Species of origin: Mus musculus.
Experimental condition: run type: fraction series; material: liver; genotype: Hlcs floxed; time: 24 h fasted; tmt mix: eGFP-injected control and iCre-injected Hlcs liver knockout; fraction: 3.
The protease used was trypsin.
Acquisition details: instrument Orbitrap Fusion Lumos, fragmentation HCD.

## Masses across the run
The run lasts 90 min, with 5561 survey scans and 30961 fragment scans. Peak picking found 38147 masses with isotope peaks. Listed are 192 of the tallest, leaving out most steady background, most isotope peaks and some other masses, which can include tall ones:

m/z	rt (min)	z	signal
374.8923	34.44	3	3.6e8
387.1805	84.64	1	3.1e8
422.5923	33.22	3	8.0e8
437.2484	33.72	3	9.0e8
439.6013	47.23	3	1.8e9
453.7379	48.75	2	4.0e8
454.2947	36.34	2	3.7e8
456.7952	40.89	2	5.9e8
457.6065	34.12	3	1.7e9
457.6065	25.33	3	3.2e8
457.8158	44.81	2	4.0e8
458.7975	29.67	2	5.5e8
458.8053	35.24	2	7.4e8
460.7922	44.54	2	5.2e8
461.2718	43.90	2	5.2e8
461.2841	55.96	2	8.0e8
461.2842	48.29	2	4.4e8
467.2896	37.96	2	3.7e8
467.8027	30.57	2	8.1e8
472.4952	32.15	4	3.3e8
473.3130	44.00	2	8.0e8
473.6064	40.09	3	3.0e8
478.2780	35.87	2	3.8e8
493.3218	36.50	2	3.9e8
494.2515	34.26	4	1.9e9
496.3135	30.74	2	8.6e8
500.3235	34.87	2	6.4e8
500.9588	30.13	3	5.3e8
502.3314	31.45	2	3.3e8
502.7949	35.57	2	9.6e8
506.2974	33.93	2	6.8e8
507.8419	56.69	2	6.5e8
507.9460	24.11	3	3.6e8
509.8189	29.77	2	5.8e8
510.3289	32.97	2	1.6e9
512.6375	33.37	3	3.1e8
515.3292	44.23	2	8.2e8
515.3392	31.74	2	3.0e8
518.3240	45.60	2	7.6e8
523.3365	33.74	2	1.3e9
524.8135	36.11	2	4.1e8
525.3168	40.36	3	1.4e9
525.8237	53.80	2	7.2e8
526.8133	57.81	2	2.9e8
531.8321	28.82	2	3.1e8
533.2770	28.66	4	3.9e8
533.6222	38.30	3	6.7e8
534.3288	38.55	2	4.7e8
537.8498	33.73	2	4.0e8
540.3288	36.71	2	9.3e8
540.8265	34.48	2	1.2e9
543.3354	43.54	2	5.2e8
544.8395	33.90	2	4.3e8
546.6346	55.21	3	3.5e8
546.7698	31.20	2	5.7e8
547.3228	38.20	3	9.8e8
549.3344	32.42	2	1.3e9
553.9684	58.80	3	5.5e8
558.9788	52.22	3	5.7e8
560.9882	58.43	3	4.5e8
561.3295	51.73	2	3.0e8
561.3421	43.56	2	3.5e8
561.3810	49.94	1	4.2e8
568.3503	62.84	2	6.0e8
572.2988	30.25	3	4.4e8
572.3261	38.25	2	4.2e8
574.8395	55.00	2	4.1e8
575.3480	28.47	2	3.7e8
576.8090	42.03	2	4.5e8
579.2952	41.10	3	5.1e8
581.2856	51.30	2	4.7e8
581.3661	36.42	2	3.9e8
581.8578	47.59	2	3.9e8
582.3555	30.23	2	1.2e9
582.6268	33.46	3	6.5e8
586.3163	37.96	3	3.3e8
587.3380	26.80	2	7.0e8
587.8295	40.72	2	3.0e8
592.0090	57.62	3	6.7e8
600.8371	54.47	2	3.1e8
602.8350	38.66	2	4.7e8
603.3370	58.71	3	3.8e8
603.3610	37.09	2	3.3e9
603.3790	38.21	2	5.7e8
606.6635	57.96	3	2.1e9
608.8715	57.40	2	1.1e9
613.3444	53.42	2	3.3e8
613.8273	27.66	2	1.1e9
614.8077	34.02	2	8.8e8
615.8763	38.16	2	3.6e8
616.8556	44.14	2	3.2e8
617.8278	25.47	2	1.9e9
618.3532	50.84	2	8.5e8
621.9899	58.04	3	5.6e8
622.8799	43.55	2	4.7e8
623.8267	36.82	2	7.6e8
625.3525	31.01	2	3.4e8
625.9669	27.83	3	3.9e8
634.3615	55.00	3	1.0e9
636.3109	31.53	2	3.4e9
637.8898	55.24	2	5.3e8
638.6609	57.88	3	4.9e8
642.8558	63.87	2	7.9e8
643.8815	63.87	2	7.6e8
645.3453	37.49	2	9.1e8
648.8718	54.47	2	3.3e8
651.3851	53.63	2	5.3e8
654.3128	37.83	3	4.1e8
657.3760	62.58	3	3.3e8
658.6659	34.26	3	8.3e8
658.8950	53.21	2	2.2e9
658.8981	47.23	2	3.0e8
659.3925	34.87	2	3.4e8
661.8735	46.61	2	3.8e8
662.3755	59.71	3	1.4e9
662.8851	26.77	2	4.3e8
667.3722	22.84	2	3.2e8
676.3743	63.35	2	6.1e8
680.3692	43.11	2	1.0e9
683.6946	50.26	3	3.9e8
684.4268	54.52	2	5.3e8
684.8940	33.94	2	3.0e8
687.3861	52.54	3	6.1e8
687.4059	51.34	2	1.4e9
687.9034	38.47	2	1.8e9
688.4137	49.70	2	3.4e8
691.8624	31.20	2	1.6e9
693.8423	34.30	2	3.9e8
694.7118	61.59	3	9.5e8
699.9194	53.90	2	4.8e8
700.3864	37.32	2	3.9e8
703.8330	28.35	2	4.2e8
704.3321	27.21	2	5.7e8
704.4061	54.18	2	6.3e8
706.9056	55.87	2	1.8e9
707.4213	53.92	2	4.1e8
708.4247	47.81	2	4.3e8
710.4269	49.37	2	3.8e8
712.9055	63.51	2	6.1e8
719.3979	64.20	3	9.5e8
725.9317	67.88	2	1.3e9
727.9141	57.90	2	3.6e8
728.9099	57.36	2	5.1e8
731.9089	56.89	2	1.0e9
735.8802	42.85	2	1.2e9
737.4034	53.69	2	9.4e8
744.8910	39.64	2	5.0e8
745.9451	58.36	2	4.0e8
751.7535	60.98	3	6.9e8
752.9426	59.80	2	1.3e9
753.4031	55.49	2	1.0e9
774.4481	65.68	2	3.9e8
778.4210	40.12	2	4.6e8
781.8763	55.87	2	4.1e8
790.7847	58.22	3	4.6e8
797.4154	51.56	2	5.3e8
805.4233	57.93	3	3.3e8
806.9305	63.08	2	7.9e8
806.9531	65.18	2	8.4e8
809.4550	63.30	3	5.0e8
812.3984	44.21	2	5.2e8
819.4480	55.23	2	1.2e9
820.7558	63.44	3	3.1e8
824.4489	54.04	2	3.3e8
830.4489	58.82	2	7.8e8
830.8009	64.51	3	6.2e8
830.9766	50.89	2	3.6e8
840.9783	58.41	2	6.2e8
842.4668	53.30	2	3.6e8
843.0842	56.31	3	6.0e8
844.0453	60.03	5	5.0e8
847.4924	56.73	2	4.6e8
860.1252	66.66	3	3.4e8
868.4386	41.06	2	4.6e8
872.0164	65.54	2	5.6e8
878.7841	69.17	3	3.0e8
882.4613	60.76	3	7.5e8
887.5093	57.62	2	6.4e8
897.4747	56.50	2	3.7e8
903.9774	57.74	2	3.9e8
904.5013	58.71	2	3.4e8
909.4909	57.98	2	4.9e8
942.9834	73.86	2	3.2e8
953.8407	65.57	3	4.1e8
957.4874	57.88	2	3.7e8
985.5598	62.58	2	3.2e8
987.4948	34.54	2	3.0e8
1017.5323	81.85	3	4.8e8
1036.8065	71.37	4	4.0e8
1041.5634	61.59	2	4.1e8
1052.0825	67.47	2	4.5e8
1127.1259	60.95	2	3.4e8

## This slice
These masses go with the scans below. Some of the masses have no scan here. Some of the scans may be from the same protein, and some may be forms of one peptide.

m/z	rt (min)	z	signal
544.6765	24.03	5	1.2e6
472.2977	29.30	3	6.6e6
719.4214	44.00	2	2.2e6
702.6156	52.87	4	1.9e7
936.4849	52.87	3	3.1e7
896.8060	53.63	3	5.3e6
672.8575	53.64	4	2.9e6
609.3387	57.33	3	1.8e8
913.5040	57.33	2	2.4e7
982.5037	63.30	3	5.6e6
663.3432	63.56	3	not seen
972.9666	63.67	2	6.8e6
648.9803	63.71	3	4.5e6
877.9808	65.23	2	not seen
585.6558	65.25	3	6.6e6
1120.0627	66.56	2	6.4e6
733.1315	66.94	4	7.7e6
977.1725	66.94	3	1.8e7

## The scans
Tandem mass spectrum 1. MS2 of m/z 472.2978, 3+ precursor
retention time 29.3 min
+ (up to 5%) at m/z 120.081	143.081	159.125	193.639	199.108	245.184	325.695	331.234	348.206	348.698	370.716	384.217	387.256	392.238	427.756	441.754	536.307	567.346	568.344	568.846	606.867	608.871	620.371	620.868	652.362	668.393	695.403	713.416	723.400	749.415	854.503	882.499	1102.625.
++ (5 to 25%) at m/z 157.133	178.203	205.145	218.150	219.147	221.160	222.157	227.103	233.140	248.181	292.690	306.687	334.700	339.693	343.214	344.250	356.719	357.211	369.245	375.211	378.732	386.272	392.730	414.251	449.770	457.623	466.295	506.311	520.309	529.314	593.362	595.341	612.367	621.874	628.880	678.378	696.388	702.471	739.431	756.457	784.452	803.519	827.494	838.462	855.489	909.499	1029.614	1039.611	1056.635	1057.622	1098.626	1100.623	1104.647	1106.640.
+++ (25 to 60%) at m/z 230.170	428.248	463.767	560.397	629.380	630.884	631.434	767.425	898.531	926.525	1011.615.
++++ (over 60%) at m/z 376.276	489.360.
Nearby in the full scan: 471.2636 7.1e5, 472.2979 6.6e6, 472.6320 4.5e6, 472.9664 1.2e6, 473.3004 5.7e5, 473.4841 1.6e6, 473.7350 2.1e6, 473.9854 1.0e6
Peak labels: int. AA (143.081); b1++ (193.639); int. PE-CO (199.108); int. PE (227.103); intact tag (230.170); y2++ (245.184); b3++ (306.687); b4-H2O++ (348.206); b4-NH3++ (348.698); b4++ (357.211); y1 (376.276); b5-NH3++ (384.217); b1 (386.272); b5++ (392.730); b6++ (428.248); b7++ (463.767); parent-H2O+++ (466.295); y2 (489.360); b8++ (520.309); y3 (560.397); b3-NH3 (595.341); b3 (612.367); y4 (631.434); b4-H2O (695.403); b4-NH3 (696.388); y5 (702.471); b4 (713.416); a5 (756.457); b5-NH3 (767.425); b5 (784.452); y6 (803.519); a6 (827.494); b6-NH3 (838.462); b6 (855.489); a7 (898.531); b7-NH3 (909.499); b7 (926.525); a8 (1011.615); y8 (1029.614); b8 (1039.611)
Hits:
- [TMT6plex]-RPETAAALK[TMT6plex]: secure, 99%

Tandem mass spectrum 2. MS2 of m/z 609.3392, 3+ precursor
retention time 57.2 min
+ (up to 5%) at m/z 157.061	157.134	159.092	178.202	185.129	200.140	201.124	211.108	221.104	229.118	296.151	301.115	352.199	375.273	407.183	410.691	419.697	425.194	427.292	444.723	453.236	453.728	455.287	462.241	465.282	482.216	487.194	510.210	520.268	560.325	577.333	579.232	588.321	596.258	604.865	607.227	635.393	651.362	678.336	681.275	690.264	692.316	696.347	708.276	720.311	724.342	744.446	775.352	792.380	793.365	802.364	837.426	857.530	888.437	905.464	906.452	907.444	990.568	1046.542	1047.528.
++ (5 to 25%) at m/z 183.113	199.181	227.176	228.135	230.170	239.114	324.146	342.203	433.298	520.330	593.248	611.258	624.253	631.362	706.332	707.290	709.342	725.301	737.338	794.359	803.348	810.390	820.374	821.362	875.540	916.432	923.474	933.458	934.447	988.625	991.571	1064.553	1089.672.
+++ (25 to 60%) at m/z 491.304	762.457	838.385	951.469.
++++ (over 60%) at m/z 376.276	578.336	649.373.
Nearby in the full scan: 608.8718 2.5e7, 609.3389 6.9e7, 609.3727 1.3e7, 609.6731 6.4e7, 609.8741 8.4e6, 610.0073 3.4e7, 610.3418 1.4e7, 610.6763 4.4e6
Peak labels: int. LA-CO (157.134); imm W (159.092); int. LA (185.129); int. II-CO (199.181); a2 (200.140); b2-NH3 (211.108); int. HT-H2O (221.104); int. II (227.176); b2 (228.135); intact tag (230.170); int. HT (239.114); int. WH-CO (296.151); int. NGE (301.115); int. WH (324.146); int. HTI (352.199); y1 (376.276); int. WHT-H2O (407.183); b7-H2O++ (410.691); b7++ (419.697); int. WHT (425.194); int. HTII (465.282); int. NGEW (487.194); y2 (491.304); int. GEWH (510.210); y3-H2O (560.325); y3 (578.336); y9-H2O++ (604.865); y4-H2O (631.362); y4 (649.373); a6 (709.342); b6-NH3 (720.311); b6 (737.338); y5-H2O (744.446); y5 (762.457); a7 (810.390); b7-H2O (820.374); b7-NH3 (821.362); b7 (838.385); y6-H2O (857.530); y6 (875.540); a8 (923.474); b8-H2O (933.458); b8-NH3 (934.447); b8 (951.469); y7 (988.625); b9-H2O (1046.542); b9-NH3 (1047.528); b9 (1064.553); y8 (1089.672)
Hits:
- INGEWHTIILASDK[TMT6plex]: secure, 99%

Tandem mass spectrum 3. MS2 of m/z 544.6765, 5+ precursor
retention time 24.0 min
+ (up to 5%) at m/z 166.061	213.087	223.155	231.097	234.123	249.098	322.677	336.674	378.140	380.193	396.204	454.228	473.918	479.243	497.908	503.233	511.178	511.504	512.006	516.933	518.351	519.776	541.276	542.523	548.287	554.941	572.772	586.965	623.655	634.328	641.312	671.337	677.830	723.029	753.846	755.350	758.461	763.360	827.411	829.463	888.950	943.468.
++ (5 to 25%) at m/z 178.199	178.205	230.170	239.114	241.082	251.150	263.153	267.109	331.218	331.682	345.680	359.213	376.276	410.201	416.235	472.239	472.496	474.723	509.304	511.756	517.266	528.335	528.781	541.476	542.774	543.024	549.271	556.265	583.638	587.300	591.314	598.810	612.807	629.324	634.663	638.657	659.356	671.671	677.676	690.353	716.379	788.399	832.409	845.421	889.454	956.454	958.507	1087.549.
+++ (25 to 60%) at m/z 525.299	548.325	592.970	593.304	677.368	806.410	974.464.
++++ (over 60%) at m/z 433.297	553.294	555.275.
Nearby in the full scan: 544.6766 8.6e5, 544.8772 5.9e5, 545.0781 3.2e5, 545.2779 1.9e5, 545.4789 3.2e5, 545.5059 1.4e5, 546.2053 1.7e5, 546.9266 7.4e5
Peak labels: int. LH-CO (223.155); intact tag (230.170); int. HE-CO (239.114); int. HE-H2O (249.098); int. LH (251.150); int. HE (267.109); a1 (331.218); b4-H2O++ (336.674); b4++ (345.680); b1 (359.213); y1 (376.276); int. LHE (380.193); b5++ (410.201); b2 (416.235); y2 (433.297); y6++ (472.239); b9+++ (473.918); b6++ (474.723); b7++ (503.233); int. HEED (511.178); b10+++ (516.933); y7-H2O++ (519.776); a3 (525.299); y7++ (528.781); parent-NH3^5 (541.276); parent-NH3^5 isotope (541.476); y3 (548.325); b3 (553.294); b11+++ (555.275); y12+++ (591.314); b12+++ (592.970); b12+++ isotope (593.304); y13+++ (634.328); b13+++ (638.657); y4-H2O (659.356); y4 (677.368); b4 (690.353); y15+++ (723.029); y5-H2O (788.399); y5 (806.410); b11++ (832.409); b12++ (888.950); b12++ isotope (889.454); y6 (943.468)
Hits:
- [TMT6plex]-EGHHEEGGK[TMT6plex]EDLHEEDGK[TMT6plex]: secure, 99%

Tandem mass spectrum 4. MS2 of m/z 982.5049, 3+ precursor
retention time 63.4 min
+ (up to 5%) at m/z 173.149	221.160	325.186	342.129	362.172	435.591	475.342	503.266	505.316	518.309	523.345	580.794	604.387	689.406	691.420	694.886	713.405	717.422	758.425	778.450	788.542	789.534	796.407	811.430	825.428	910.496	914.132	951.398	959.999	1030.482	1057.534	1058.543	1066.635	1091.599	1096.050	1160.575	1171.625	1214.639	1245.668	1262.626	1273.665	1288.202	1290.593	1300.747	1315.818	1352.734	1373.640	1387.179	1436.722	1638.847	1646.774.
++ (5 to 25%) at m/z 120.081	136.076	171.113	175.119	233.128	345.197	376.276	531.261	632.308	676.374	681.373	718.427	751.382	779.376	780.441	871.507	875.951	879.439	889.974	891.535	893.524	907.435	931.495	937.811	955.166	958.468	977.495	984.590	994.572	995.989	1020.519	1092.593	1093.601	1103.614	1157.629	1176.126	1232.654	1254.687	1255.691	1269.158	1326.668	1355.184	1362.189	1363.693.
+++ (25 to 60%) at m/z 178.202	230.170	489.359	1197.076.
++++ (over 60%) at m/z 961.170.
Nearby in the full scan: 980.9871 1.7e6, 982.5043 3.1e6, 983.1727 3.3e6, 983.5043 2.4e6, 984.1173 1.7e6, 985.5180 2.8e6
Peak labels: imm F (120.081); imm Y (136.076); intact tag (230.170); int. EPD (342.129); b1 (345.197); y1 (376.276); y2 (489.359); a3 (503.266); b3 (531.261); y3 (604.387); b4 (632.308); y4 (691.420); y10++ (694.886); a5 (751.382); y5 (778.450); b5 (779.376); y12-NH3++ (796.407); a6 (879.439); y14++ (889.974); y6 (891.535); b6 (907.435); parent-CH4SO+++ (961.170); b7 (1020.519); y8 (1103.614); b9-CH4SO (1160.575); y9-H2O (1214.639); y9 (1232.654); b10-CH4SO (1273.665); b11-CH4SO (1436.722)
Hits:
- [TMT6plex]-DGETFQLM[Oxidation]GLYGREPDLSSDIK[TMT6plex]: secure, 99%

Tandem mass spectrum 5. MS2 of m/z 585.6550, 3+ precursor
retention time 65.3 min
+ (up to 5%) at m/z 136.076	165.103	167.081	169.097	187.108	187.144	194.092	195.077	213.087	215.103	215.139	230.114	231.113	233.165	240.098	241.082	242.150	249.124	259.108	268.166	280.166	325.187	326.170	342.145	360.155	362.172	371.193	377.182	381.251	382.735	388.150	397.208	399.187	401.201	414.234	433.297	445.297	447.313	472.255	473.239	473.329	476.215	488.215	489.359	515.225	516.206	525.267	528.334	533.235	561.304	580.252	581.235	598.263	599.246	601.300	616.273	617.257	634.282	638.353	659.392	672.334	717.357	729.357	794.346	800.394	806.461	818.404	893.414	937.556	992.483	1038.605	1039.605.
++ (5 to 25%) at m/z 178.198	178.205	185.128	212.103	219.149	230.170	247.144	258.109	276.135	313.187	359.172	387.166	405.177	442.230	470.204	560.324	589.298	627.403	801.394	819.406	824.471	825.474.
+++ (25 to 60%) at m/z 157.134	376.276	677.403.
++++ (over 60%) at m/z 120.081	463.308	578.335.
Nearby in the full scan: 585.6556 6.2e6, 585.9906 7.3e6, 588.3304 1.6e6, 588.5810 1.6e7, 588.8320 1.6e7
Peak labels: imm F (120.081); a2 (157.134); b2 (185.128); int. VD-CO (187.108); int. TL-CO (187.144); int. QT-H2O (212.103); int. VD (215.103); int. TL (215.139); int. FV-CO (219.149); int. QT (230.114); intact tag (230.170); int. QE-H2O (240.098); int. IQ (242.150); int. FV (247.144); int. QE (258.109); int. FQ (276.135); b3 (313.187); int. FQT-H2O (359.172); int. FVD (362.172); int. IQE (371.193); y1 (376.276); int. FQT (377.182); int. QEF-H2O (387.166); int. QEF (405.177); a4 (414.234); b4 (442.230); y2-H2O (445.297); y2 (463.308); int. QEFQ (533.235); y3-H2O (560.324); y3-NH3 (561.304); y3 (578.335); b5 (589.298); y4-H2O (659.392); y4 (677.403); b6 (717.357); b7-H2O (800.394); y5-H2O (806.461); b7 (818.404); y5 (824.471); y5 isotope (825.474); y6 (937.556); y7 (1038.605)
Hits:
- AIQEFQTLFVDSK[TMT6plex]: secure, 99%

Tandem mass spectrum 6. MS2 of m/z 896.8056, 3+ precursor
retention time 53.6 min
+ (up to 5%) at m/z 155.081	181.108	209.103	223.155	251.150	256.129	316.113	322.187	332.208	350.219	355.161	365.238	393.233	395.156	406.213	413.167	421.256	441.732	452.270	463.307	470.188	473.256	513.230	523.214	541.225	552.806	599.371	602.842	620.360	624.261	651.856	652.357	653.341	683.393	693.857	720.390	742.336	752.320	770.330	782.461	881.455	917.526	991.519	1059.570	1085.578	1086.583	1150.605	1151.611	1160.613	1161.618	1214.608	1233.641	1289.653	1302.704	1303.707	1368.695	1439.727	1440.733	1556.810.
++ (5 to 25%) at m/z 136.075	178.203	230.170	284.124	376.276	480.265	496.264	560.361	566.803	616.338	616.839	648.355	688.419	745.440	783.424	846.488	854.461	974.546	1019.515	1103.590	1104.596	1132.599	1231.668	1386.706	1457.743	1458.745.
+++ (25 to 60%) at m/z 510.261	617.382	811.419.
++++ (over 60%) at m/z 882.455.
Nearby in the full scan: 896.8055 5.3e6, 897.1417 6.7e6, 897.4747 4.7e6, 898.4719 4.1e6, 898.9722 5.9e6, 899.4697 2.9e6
Peak labels: imm Y (136.075); int. PG (155.081); int. AH-CO (181.108); int. AH (209.103); y2-H2O++ (223.155); intact tag (230.170); int. HL (251.150); int. SPA (256.129); int. PGE (284.124); int. GEE (316.113); int. AHL (322.187); int. HLV (350.219); int. APGE (355.161); a1 (365.238); y1 (376.276); b1 (393.233); int. PGEE (413.167); int. AHLV (421.256); a2 (452.270); y2 (463.307); int. PGEEG (470.188); b2 (480.265); b7++ (510.261); int. PGEEGA (541.225); y3 (560.361); b8++ (566.803); y4-H2O (599.371); b9++ (616.338); b9++ isotope (616.839); y4 (617.382); a4 (620.360); b4 (648.355); b10++ (651.856); b10++ isotope (652.357); int. PAYAHL (653.341); y5 (688.419); y13++ (693.857); y6 (745.440); a5 (783.424); b5 (811.419); y7 (846.488); a6 (854.461); b6 (882.455); y8 (917.526); y9 (974.546); a7 (991.519); b7 (1019.515); y10-H2O (1085.578); y10-H2O isotope (1086.583); y10 (1103.590); a8 (1104.596); b8 (1132.599); b9 (1231.668); y12 (1289.653); b10 (1302.704); b10 isotope (1303.707); y13-H2O (1368.695); y13 (1386.706); y14-H2O (1439.727); y14-H2O isotope (1440.733); y14 (1457.743); y14 isotope (1458.745); y15 (1556.810)
Hits:
- [TMT6plex]-YSPAYAHLVAPGEEGATGAGPSK[TMT6plex]: secure, 99%

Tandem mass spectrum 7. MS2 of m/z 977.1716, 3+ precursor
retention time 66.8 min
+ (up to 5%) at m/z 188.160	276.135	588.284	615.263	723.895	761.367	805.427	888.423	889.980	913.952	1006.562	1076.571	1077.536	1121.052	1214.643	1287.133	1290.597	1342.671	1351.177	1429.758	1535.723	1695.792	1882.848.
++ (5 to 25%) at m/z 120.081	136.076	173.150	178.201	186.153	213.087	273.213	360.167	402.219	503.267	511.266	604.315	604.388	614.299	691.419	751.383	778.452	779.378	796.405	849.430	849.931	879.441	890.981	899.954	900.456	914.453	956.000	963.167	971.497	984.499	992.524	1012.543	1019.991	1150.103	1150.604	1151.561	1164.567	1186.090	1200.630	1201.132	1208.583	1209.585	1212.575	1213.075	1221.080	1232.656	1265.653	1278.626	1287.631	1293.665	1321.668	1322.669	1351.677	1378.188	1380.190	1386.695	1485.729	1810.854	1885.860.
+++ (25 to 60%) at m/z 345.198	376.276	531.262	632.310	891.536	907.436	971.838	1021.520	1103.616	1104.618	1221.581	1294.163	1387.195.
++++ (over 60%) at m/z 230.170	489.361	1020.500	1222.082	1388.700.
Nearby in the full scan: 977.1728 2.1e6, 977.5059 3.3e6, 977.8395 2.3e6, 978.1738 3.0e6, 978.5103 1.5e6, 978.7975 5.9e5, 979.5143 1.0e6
Against scan 4, this peptide measures about 16.00 Da lighter. Recurring here: scan 4's y2, y3, y4, y5, y6, y8, y9 and y14++.
Peak labels: imm F (120.081); imm Y (136.076); int. PD (213.087); intact tag (230.170); int. FQ (276.135); b1 (345.198); y1 (376.276); b2 (402.219); y2 (489.361); a3 (503.267); b3 (531.262); a4 (604.315); y3 (604.388); b4-H2O (614.299); int. PDLSSD (615.263); b4 (632.310); y4 (691.419); a5 (751.383); b5-H2O (761.367); y5 (778.452); b5 (779.378); b13++ (849.430); a6 (879.441); y14++ (889.980); y6 (891.536); b6 (907.436); b14++ (913.952); parent-NH3+++ (971.497); y7 (1006.562); b16++ (1019.991); y8 (1103.616); y8 isotope (1104.618); b8 (1151.561); b9 (1208.583); b9 isotope (1209.585); b20-NH3++ (1212.575); b20-NH3++ isotope (1213.075); y9-H2O (1214.643); b20++ (1221.080); y9 (1232.656); a10 (1293.665); b10 (1321.668); b10 isotope (1322.669)
Hits:
- [TMT6plex]-DGETFQLMGLYGREPDLSSDIK[TMT6plex]: secure, 99%

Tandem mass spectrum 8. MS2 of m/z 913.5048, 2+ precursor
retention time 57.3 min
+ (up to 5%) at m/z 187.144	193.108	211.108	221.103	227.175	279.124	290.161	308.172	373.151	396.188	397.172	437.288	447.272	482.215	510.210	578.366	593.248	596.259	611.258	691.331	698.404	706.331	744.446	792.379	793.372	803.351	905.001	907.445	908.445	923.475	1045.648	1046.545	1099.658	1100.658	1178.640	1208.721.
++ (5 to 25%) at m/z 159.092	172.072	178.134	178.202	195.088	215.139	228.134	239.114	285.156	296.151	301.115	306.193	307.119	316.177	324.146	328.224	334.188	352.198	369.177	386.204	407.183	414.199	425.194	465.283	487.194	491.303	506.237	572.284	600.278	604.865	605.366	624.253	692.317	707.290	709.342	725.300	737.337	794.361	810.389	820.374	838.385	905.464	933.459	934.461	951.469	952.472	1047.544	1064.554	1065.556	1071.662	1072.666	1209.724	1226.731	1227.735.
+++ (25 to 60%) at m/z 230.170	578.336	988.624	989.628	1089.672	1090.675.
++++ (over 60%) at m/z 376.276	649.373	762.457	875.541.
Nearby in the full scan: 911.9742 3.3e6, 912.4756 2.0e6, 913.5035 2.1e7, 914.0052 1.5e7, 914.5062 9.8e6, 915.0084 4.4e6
Same neutral mass as scan 2, in a different charge state and at about the same time. The peaks in common include scan 2's y1, y2, y3, y4, y5, y6, y7 and y8.
Peak labels: imm W (159.092); int. NG (172.072); int. TI-CO (187.144); b2-NH3 (211.108); int. TI (215.139); int. HT-H2O (221.103); int. II (227.175); b2 (228.134); intact tag (230.170); int. HT (239.114); b3 (285.156); int. WH-CO (296.151); int. NGE (301.115); int. WH (324.146); int. TII (328.224); int. HTI-H2O (334.188); int. HTI (352.198); int. GEW (373.151); y1 (376.276); a4 (386.204); b4-H2O (396.188); b4-NH3 (397.172); int. WHT-H2O (407.183); b4 (414.199); int. WHT (425.194); int. HTII (465.283); int. NGEW (487.194); y2 (491.303); int. GEWH (510.210); a5 (572.284); y3 (578.336); b5 (600.278); y9-H2O++ (604.865); y4 (649.373); a6 (709.342); b6 (737.337); y5-H2O (744.446); y5 (762.457); a7 (810.389); b7-H2O (820.374); b7 (838.385); y6 (875.541); a8 (923.475); b8-H2O (933.459); b8 (951.469); y7 (988.624); y7 isotope (989.628); b9-H2O (1046.545); b9 (1064.554); y8-H2O (1071.662); y8 (1089.672); y8 isotope (1090.675); y9-H2O (1208.721); y9-H2O isotope (1209.724); y9 (1226.731)
Hits:
- INGEWHTIILASDK[TMT6plex]: secure, 99%

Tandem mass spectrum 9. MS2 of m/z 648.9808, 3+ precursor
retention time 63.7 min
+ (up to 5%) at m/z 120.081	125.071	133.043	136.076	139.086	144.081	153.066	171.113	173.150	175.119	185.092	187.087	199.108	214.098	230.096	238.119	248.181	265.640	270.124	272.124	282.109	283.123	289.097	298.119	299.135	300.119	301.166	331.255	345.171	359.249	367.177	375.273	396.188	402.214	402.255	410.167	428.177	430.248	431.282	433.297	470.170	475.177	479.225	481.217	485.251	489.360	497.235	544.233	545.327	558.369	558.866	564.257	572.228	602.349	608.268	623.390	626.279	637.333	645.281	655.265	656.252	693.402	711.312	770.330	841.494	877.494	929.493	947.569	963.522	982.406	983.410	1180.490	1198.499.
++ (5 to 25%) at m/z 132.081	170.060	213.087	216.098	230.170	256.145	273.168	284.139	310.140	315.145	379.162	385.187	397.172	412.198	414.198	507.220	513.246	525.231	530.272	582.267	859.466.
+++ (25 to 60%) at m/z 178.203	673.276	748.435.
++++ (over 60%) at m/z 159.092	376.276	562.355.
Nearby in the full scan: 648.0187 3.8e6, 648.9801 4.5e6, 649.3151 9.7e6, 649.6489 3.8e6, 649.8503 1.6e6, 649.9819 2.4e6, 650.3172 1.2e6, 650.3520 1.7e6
Peak labels: imm C(cam) (133.043); imm W (159.092); a2 (171.113); int. PD-CO (185.092); b2 (199.108); int. PD (213.087); int. SQ (216.098); intact tag (230.170); int. PW-CO (256.145); y2-NH3++ (273.168); int. PDS-H2O (282.109); int. PW (284.139); int. QC[Carbamidomethyl] (289.097); int. PDS (300.119); int. PPD (310.140); int. WQ (315.145); y1-NH3 (359.249); b3-H2O (367.177); y1 (376.276); b3 (385.187); int. PPDS (397.172); int. PWQ (412.198); int. PDSQ (428.177); int. C[Carbamidomethyl]PPD (470.170); int. WQC[Carbamidomethyl] (475.177); a4 (485.251); b4 (513.246); int. PPDSQ (525.231); y2-NH3 (545.327); y2 (562.355); int. PWQC[Carbamidomethyl] (572.228); a5 (645.281); b5-H2O (655.265); b5-NH3 (656.252); b5 (673.276); int. PPDSQW (711.312); y3 (748.435); b6 (770.330); y4-NH3 (859.466); y5 (963.522); b8 (982.406)
Hits:
- TPWQC[Carbamidomethyl]PPDSQWWK[TMT6plex]: secure, 99%

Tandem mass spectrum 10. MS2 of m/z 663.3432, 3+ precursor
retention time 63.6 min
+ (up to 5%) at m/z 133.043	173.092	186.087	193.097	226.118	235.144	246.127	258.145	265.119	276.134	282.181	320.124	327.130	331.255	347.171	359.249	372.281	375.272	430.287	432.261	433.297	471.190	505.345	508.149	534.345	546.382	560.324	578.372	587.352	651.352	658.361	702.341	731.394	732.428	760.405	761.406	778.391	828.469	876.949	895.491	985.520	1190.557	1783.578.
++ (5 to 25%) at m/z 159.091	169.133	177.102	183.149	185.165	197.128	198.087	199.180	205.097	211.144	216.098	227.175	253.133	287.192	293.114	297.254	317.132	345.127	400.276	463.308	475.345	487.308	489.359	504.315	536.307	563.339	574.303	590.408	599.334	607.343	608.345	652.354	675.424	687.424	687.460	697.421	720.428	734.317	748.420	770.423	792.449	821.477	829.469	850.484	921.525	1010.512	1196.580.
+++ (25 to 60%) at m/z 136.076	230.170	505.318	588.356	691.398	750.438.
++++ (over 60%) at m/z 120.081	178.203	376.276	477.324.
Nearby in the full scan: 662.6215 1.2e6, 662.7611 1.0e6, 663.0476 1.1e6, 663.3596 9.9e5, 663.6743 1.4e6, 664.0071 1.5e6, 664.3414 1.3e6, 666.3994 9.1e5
Peak labels: imm F (120.081); imm Y (136.076); imm W (159.091); intact tag (230.170); b1 (287.192); int. GFD (320.124); y1-NH3 (359.249); a2 (372.281); y1 (376.276); b2 (400.276); y2-H2O (487.308); y2 (505.318); b3 (563.339); b4 (691.398); a5 (720.428); b5-NH3 (731.394); b5 (748.420); y4 (792.449); b6 (895.491); b7 (1010.512); b9 (1196.580)
Hits:
- [TMT6plex]-GIYQGFDADTWEK[TMT6plex]: secure, 99%

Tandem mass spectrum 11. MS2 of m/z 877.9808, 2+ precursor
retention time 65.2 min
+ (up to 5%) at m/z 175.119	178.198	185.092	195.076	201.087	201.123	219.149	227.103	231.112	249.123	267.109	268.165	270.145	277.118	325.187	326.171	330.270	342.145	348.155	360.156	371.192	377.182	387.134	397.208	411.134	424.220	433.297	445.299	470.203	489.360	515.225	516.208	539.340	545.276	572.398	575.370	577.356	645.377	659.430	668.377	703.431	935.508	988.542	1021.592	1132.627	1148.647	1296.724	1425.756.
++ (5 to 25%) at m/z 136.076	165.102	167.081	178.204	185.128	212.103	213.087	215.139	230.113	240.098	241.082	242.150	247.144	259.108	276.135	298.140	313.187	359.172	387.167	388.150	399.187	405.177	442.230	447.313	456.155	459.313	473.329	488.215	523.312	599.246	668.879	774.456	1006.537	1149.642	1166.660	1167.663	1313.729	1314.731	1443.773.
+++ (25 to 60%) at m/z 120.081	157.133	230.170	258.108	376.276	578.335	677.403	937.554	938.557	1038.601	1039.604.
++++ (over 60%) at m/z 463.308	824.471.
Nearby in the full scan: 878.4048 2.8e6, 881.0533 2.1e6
Same neutral mass as scan 5, in a different charge state and at about the same time. Shared peaks include scan 5's b4, y1, y2, y3, y4, y5, y6 and y7.
Peak labels: imm F (120.081); a2 (157.133); b2 (185.128); int. QT-H2O (212.103); int. TL (215.139); int. FV-CO (219.149); int. QT (230.113); intact tag (230.170); int. QE-H2O (240.098); int. IQ (242.150); int. FV (247.144); int. EF-CO (249.123); int. QE (258.108); int. EF-H2O (259.108); int. FQ (276.135); int. EF (277.118); b3 (313.187); int. FQT-H2O (359.172); int. IQE (371.192); y1 (376.276); int. FQT (377.182); int. QEF-H2O (387.167); int. QEF (405.177); b4-H2O (424.220); b4 (442.230); y2-H2O (445.299); y2 (463.308); y3 (578.335); y4 (677.403); y5 (824.471); y6 (937.554); y6 isotope (938.557); y7 (1038.601); y7 isotope (1039.604); y8-H2O (1148.647); y8-NH3 (1149.642); y8 (1166.660); y9 (1313.729); y10-NH3 (1425.756)
Hits:
- AIQEFQTLFVDSK[TMT6plex]: secure, 99%

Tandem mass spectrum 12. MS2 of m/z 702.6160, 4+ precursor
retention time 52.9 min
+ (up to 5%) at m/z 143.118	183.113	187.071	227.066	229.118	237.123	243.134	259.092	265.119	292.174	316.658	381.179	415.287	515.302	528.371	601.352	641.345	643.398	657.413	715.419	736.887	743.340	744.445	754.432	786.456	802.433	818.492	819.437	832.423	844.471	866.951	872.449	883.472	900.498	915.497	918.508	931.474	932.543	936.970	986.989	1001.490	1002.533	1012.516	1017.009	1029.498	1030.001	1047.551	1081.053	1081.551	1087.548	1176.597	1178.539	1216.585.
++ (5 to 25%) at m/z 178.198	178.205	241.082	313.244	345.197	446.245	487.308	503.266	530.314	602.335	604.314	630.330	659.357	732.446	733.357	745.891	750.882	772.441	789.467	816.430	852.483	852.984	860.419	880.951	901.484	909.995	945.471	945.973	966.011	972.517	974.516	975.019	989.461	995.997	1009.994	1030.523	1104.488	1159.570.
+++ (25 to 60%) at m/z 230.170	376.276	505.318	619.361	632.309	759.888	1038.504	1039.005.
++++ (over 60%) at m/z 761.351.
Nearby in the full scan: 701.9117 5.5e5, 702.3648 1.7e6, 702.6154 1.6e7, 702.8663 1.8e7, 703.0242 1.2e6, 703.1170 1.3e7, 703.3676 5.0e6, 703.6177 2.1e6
Peak labels: int. GE (187.071); int. EV (229.118); intact tag (230.170); int. EE-H2O (241.082); int. IE (243.134); int. EE (259.092); b1 (345.197); y1 (376.276); int. GK[TMT6plex] (415.287); b2 (446.245); y2-H2O (487.308); b3 (503.266); y2 (505.318); int. GK[TMT6plex]I (528.371); int. DGK[TMT6plex] (530.314); y3-H2O (601.352); y3-NH3 (602.335); a4 (604.314); y3 (619.361); b4 (632.309); int. DGK[TMT6plex]I (643.398); int. GK[TMT6plex]IE (657.413); int. EDGK[TMT6plex] (659.357); y4-NH3 (715.419); y4 (732.446); a5 (733.357); b5-H2O (743.340); b10-H2O++ (750.882); b10++ (759.888); b5 (761.351); y5-NH3 (772.441); y5 (789.467); b11++ (816.430); a6 (832.423); y11++ (852.483); y11++ isotope (852.984); b6 (860.419); b12++ (880.951); y6-H2O (900.498); y6-NH3 (901.484); y12++ (909.995); y6 (918.508); b13++ (945.471); b13++ isotope (945.973); y13-NH3++ (966.011); y13++ (974.516); y13++ isotope (975.019); b7 (989.461); b14-NH3++ (1001.490); b14++ (1009.994); b15-H2O++ (1029.498); b15-NH3++ (1030.001); y7-NH3 (1030.523); b15++ (1038.504); b15++ isotope (1039.005); y7 (1047.551); b8 (1104.488); y8-NH3 (1159.570); y8 (1176.597); b18++ (1216.585)
Hits:
- [TMT6plex]-DTGEEVEDGK[TMT6plex]IEEEGLNEK[TMT6plex]: secure, 99%

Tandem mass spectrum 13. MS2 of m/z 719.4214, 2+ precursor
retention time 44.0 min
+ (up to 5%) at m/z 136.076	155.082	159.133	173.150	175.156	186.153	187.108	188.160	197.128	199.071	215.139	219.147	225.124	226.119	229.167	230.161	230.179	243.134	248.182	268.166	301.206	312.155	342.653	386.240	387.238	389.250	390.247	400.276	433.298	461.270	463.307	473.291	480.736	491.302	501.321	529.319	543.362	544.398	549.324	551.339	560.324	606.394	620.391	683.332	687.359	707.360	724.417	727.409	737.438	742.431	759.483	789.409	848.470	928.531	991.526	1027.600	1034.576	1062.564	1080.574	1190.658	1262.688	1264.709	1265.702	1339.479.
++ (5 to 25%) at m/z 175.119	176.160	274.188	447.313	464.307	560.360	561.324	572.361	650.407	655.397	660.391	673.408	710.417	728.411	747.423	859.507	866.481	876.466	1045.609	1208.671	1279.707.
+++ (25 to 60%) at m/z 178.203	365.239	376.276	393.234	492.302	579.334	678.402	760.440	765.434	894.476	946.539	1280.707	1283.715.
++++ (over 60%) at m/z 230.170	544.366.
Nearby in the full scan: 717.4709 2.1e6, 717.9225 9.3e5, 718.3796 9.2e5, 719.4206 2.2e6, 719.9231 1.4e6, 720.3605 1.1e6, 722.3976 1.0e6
Peak labels: imm Y (136.076); int. VS (187.108); intact tag (230.170); a1 (365.239); y1 (376.276); b1 (393.234); y2 (447.313); a2 (464.307); b2 (492.302); y3 (544.366); a3 (551.339); b3-H2O (561.324); b3 (579.334); a4 (650.407); y4-H2O (655.397); b4-H2O (660.391); y4 (673.408); b4 (678.402); parent-H2O++ (710.417); a5 (737.438); y5-H2O (742.431); b5-H2O (747.423); y5 (760.440); b5 (765.434); y6 (859.507); a6 (866.481); b6-H2O (876.466); b6 (894.476); y7-H2O (928.531); y7 (946.539); b7 (991.526); y8-H2O (1027.600); a8 (1034.576); y8 (1045.609); b8 (1062.564)
Hits:
- [TMT6plex]-YVSVSEPAK[TMT6plex]: secure, 99%

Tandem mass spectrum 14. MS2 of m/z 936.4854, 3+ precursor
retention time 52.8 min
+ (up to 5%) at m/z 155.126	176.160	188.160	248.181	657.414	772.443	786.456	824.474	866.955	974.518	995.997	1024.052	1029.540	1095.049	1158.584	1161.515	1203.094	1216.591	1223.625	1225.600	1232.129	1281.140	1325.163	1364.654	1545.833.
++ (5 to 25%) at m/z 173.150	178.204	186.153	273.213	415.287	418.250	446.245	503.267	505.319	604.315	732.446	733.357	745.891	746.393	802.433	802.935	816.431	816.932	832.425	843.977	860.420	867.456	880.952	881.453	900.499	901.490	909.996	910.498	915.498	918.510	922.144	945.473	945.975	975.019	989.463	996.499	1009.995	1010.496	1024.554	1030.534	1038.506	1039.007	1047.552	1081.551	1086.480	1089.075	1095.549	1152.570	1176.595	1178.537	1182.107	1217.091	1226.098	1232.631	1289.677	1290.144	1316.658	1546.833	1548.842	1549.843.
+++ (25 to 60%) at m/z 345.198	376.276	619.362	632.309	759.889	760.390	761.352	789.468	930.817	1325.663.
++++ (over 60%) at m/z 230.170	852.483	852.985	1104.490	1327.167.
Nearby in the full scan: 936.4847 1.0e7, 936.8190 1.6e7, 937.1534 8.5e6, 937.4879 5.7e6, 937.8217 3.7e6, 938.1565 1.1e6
The same neutral mass as scan 12, in a different charge state and at about the same time. Recurring here: that scan's y4, y5, y6, y7, y8, y11++, y12++ and y13++.
Peak labels: intact tag (230.170); b1 (345.198); y1 (376.276); int. GK[TMT6plex] (415.287); a2 (418.250); b2 (446.245); b3 (503.267); y2 (505.319); a4 (604.315); y3 (619.362); b4 (632.309); int. GK[TMT6plex]IE (657.414); y4 (732.446); a5 (733.357); b10++ (759.889); b10++ isotope (760.390); b5 (761.352); y5-NH3 (772.443); y5 (789.468); b11++ (816.431); b11++ isotope (816.932); a6 (832.425); y11-NH3++ (843.977); y11++ (852.483); y11++ isotope (852.985); b6 (860.420); b12++ (880.952); b12++ isotope (881.453); y6-H2O (900.499); y6-NH3 (901.490); y12++ (909.996); y12++ isotope (910.498); y6 (918.510); parent-NH3+++ (930.817); b13++ (945.473); b13++ isotope (945.975); y13++ (974.518); y13++ isotope (975.019); b7 (989.463); b14++ (1009.995); b14++ isotope (1010.496); y14++ (1024.052); y7-H2O (1029.540); y7-NH3 (1030.534); b15++ (1038.506); b15++ isotope (1039.007); y7 (1047.552); b8-H2O (1086.480); b16++ (1095.049); b16++ isotope (1095.549); b8 (1104.490); y8-H2O (1158.584); b9 (1161.515); y8 (1176.595); b18++ (1216.591); y18-NH3++ (1223.625); y18++ (1232.129); y9 (1289.677)
Hits:
- [TMT6plex]-DTGEEVEDGK[TMT6plex]IEEEGLNEK[TMT6plex]: secure, 99%

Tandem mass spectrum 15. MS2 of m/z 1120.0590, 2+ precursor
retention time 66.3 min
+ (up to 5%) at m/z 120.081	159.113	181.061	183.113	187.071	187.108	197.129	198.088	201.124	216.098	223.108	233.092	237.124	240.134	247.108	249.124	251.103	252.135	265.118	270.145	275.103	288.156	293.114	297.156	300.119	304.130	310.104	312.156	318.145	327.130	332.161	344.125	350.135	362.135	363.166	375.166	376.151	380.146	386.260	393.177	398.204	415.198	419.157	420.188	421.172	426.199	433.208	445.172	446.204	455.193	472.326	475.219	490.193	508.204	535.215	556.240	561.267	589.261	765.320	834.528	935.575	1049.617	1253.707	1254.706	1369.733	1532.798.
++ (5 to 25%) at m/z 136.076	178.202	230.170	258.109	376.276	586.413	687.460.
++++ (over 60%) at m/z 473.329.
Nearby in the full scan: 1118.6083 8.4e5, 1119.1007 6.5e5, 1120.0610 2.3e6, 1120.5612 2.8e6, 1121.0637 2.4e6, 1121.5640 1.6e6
Peak labels: imm F (120.081); imm Y (136.076); int. SV-CO (159.113); int. VT-H2O (183.113); int. GE (187.071); int. SV (187.108); int. NT-H2O (198.088); int. VT (201.124); int. NT (216.098); int. YS-CO (223.108); intact tag (230.170); int. YS-H2O (233.092); int. TY-CO (237.124); int. TY-H2O (247.108); int. TF (249.124); int. YS (251.103); b3 (258.109); int. TY (265.118); int. SVT-H2O (270.145); int. EY-H2O (275.103); int. SVT (288.156); int. EY (293.114); int. GEY (350.135); int. EYS-H2O (362.135); int. FNT (363.166); y1 (376.276); int. EYS (380.146); a4 (393.177); int. GFNT (420.188); b4 (421.172); y2 (473.329); b5-H2O (490.193); b5 (508.204); y3 (586.413); b6-H2O (589.261); y4 (687.460); y5 (834.528); y6 (935.575); y7 (1049.617); y9 (1253.707); y9 isotope (1254.706)
Hits:
- AGEYSVTYDGFNTFTIPK[TMT6plex]: secure, 99%

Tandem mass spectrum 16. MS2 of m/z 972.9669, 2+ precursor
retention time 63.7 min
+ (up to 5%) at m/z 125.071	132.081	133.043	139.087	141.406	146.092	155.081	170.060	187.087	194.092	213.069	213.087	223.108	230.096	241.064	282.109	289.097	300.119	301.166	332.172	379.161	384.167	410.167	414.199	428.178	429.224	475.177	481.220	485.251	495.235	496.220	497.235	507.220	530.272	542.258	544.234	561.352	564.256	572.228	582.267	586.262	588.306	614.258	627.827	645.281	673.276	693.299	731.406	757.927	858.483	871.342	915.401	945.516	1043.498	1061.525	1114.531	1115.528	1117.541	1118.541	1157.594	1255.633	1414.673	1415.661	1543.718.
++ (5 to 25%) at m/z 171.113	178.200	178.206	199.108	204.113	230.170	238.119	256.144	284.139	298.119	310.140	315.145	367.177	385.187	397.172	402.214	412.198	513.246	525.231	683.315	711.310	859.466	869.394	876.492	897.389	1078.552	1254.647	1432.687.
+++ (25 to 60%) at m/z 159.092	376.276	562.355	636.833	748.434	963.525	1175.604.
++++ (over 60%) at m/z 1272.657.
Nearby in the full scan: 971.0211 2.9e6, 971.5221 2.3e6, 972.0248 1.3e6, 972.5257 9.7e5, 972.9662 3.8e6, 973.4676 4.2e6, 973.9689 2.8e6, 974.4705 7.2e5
Same neutral mass as scan 9, at another charge and at about the same time. The peaks in common include scan 9's b2, b3, b4, b5, y1, y2, y3 and y5.
Peak labels: imm C(cam) (133.043); imm W (159.092); a2 (171.113); b2 (199.108); int. PD (213.087); intact tag (230.170); int. PW-CO (256.144); int. PDS-H2O (282.109); int. PW (284.139); int. QC[Carbamidomethyl] (289.097); int. PDS (300.119); int. PPD (310.140); int. WQ (315.145); b3-H2O (367.177); y1 (376.276); b3 (385.187); int. PPDS (397.172); int. PWQ (412.198); int. PDSQ (428.178); int. WQC[Carbamidomethyl] (475.177); a4 (485.251); b4-H2O (495.235); b4-NH3 (496.220); b4 (513.246); int. PPDSQ (525.231); y2 (562.355); int. PWQC[Carbamidomethyl] (572.228); y7++ (588.306); int. PDSQW (614.258); y8-H2O++ (627.827); y8++ (636.833); a5 (645.281); b5 (673.276); int. PPDSQW (711.310); y3-NH3 (731.406); y3 (748.434); y4-H2O (858.483); y4-NH3 (859.466); y4 (876.492); y5-H2O (945.516); y5 (963.525); y6-NH3 (1061.525); y6 (1078.552); y7-H2O (1157.594); y7 (1175.604); y8-H2O (1254.647); y8-NH3 (1255.633); y8 (1272.657); y9-H2O (1414.673); y9-NH3 (1415.661); y9 (1432.687); y10-NH3 (1543.718)
Hits:
- TPWQC[Carbamidomethyl]PPDSQWWK[TMT6plex]: secure, 99%

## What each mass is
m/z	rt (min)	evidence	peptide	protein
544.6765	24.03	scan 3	[TMT6plex]-EGHHEEGGK[TMT6plex]EDLHEEDGK[TMT6plex]	Hmgn5
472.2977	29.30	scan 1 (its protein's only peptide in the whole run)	[TMT6plex]-RPETAAALK[TMT6plex]	Mrps6 (rests on one peptide)
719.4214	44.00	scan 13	[TMT6plex]-YVSVSEPAK[TMT6plex]	Plaa
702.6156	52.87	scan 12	[TMT6plex]-DTGEEVEDGK[TMT6plex]IEEEGLNEK[TMT6plex]	Hmgn5
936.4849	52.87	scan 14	[TMT6plex]-DTGEEVEDGK[TMT6plex]IEEEGLNEK[TMT6plex]	Hmgn5
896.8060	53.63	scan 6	[TMT6plex]-YSPAYAHLVAPGEEGATGAGPSK[TMT6plex]	Pex5
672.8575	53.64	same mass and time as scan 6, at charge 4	[TMT6plex]-YSPAYAHLVAPGEEGATGAGPSK[TMT6plex]	Pex5
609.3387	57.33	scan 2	INGEWHTIILASDK[TMT6plex]	Mup11 (or a close relative)
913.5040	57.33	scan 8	INGEWHTIILASDK[TMT6plex]	Mup11 (or a close relative)
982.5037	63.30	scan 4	[TMT6plex]-DGETFQLM[Oxidation]GLYGREPDLSSDIK[TMT6plex]	Mup11 (or a close relative)
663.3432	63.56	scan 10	[TMT6plex]-GIYQGFDADTWEK[TMT6plex]	Hacl1
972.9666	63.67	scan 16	TPWQC[Carbamidomethyl]PPDSQWWK[TMT6plex]	Hacl1
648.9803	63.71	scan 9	TPWQC[Carbamidomethyl]PPDSQWWK[TMT6plex]	Hacl1
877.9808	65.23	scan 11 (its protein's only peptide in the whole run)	AIQEFQTLFVDSK[TMT6plex]	Them4 (rests on one peptide)
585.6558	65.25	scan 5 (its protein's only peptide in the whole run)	AIQEFQTLFVDSK[TMT6plex]	Them4 (rests on one peptide)
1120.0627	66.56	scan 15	AGEYSVTYDGFNTFTIPK[TMT6plex]	Mup11 (or a close relative)
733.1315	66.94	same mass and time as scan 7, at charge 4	[TMT6plex]-DGETFQLMGLYGREPDLSSDIK[TMT6plex]	Mup11 (or a close relative)
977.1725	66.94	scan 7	[TMT6plex]-DGETFQLMGLYGREPDLSSDIK[TMT6plex]	Mup11 (or a close relative)

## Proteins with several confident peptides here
- Scans 2, 4, 7, 8 and 15: 3 peptides of Major urinary protein 11 (Mup11, P04938). These scans cover residues 34-47, 96-113 and 129-150 of its 181 residues. Each could also come from a close relative.
- Scans 3, 12 and 14: 2 peptides of High mobility group nucleosome-binding domain-containing protein 5 (Hmgn5, Q9JL35). These scans cover residues 143-161 and 336-353 of its 406 residues.
- Scans 9, 10 and 16: 2 peptides of 2-hydroxyacyl-CoA lyase 1 (Hacl1, Q9QXE0). These scans cover residues 342-354 and 487-499 of its 581 residues.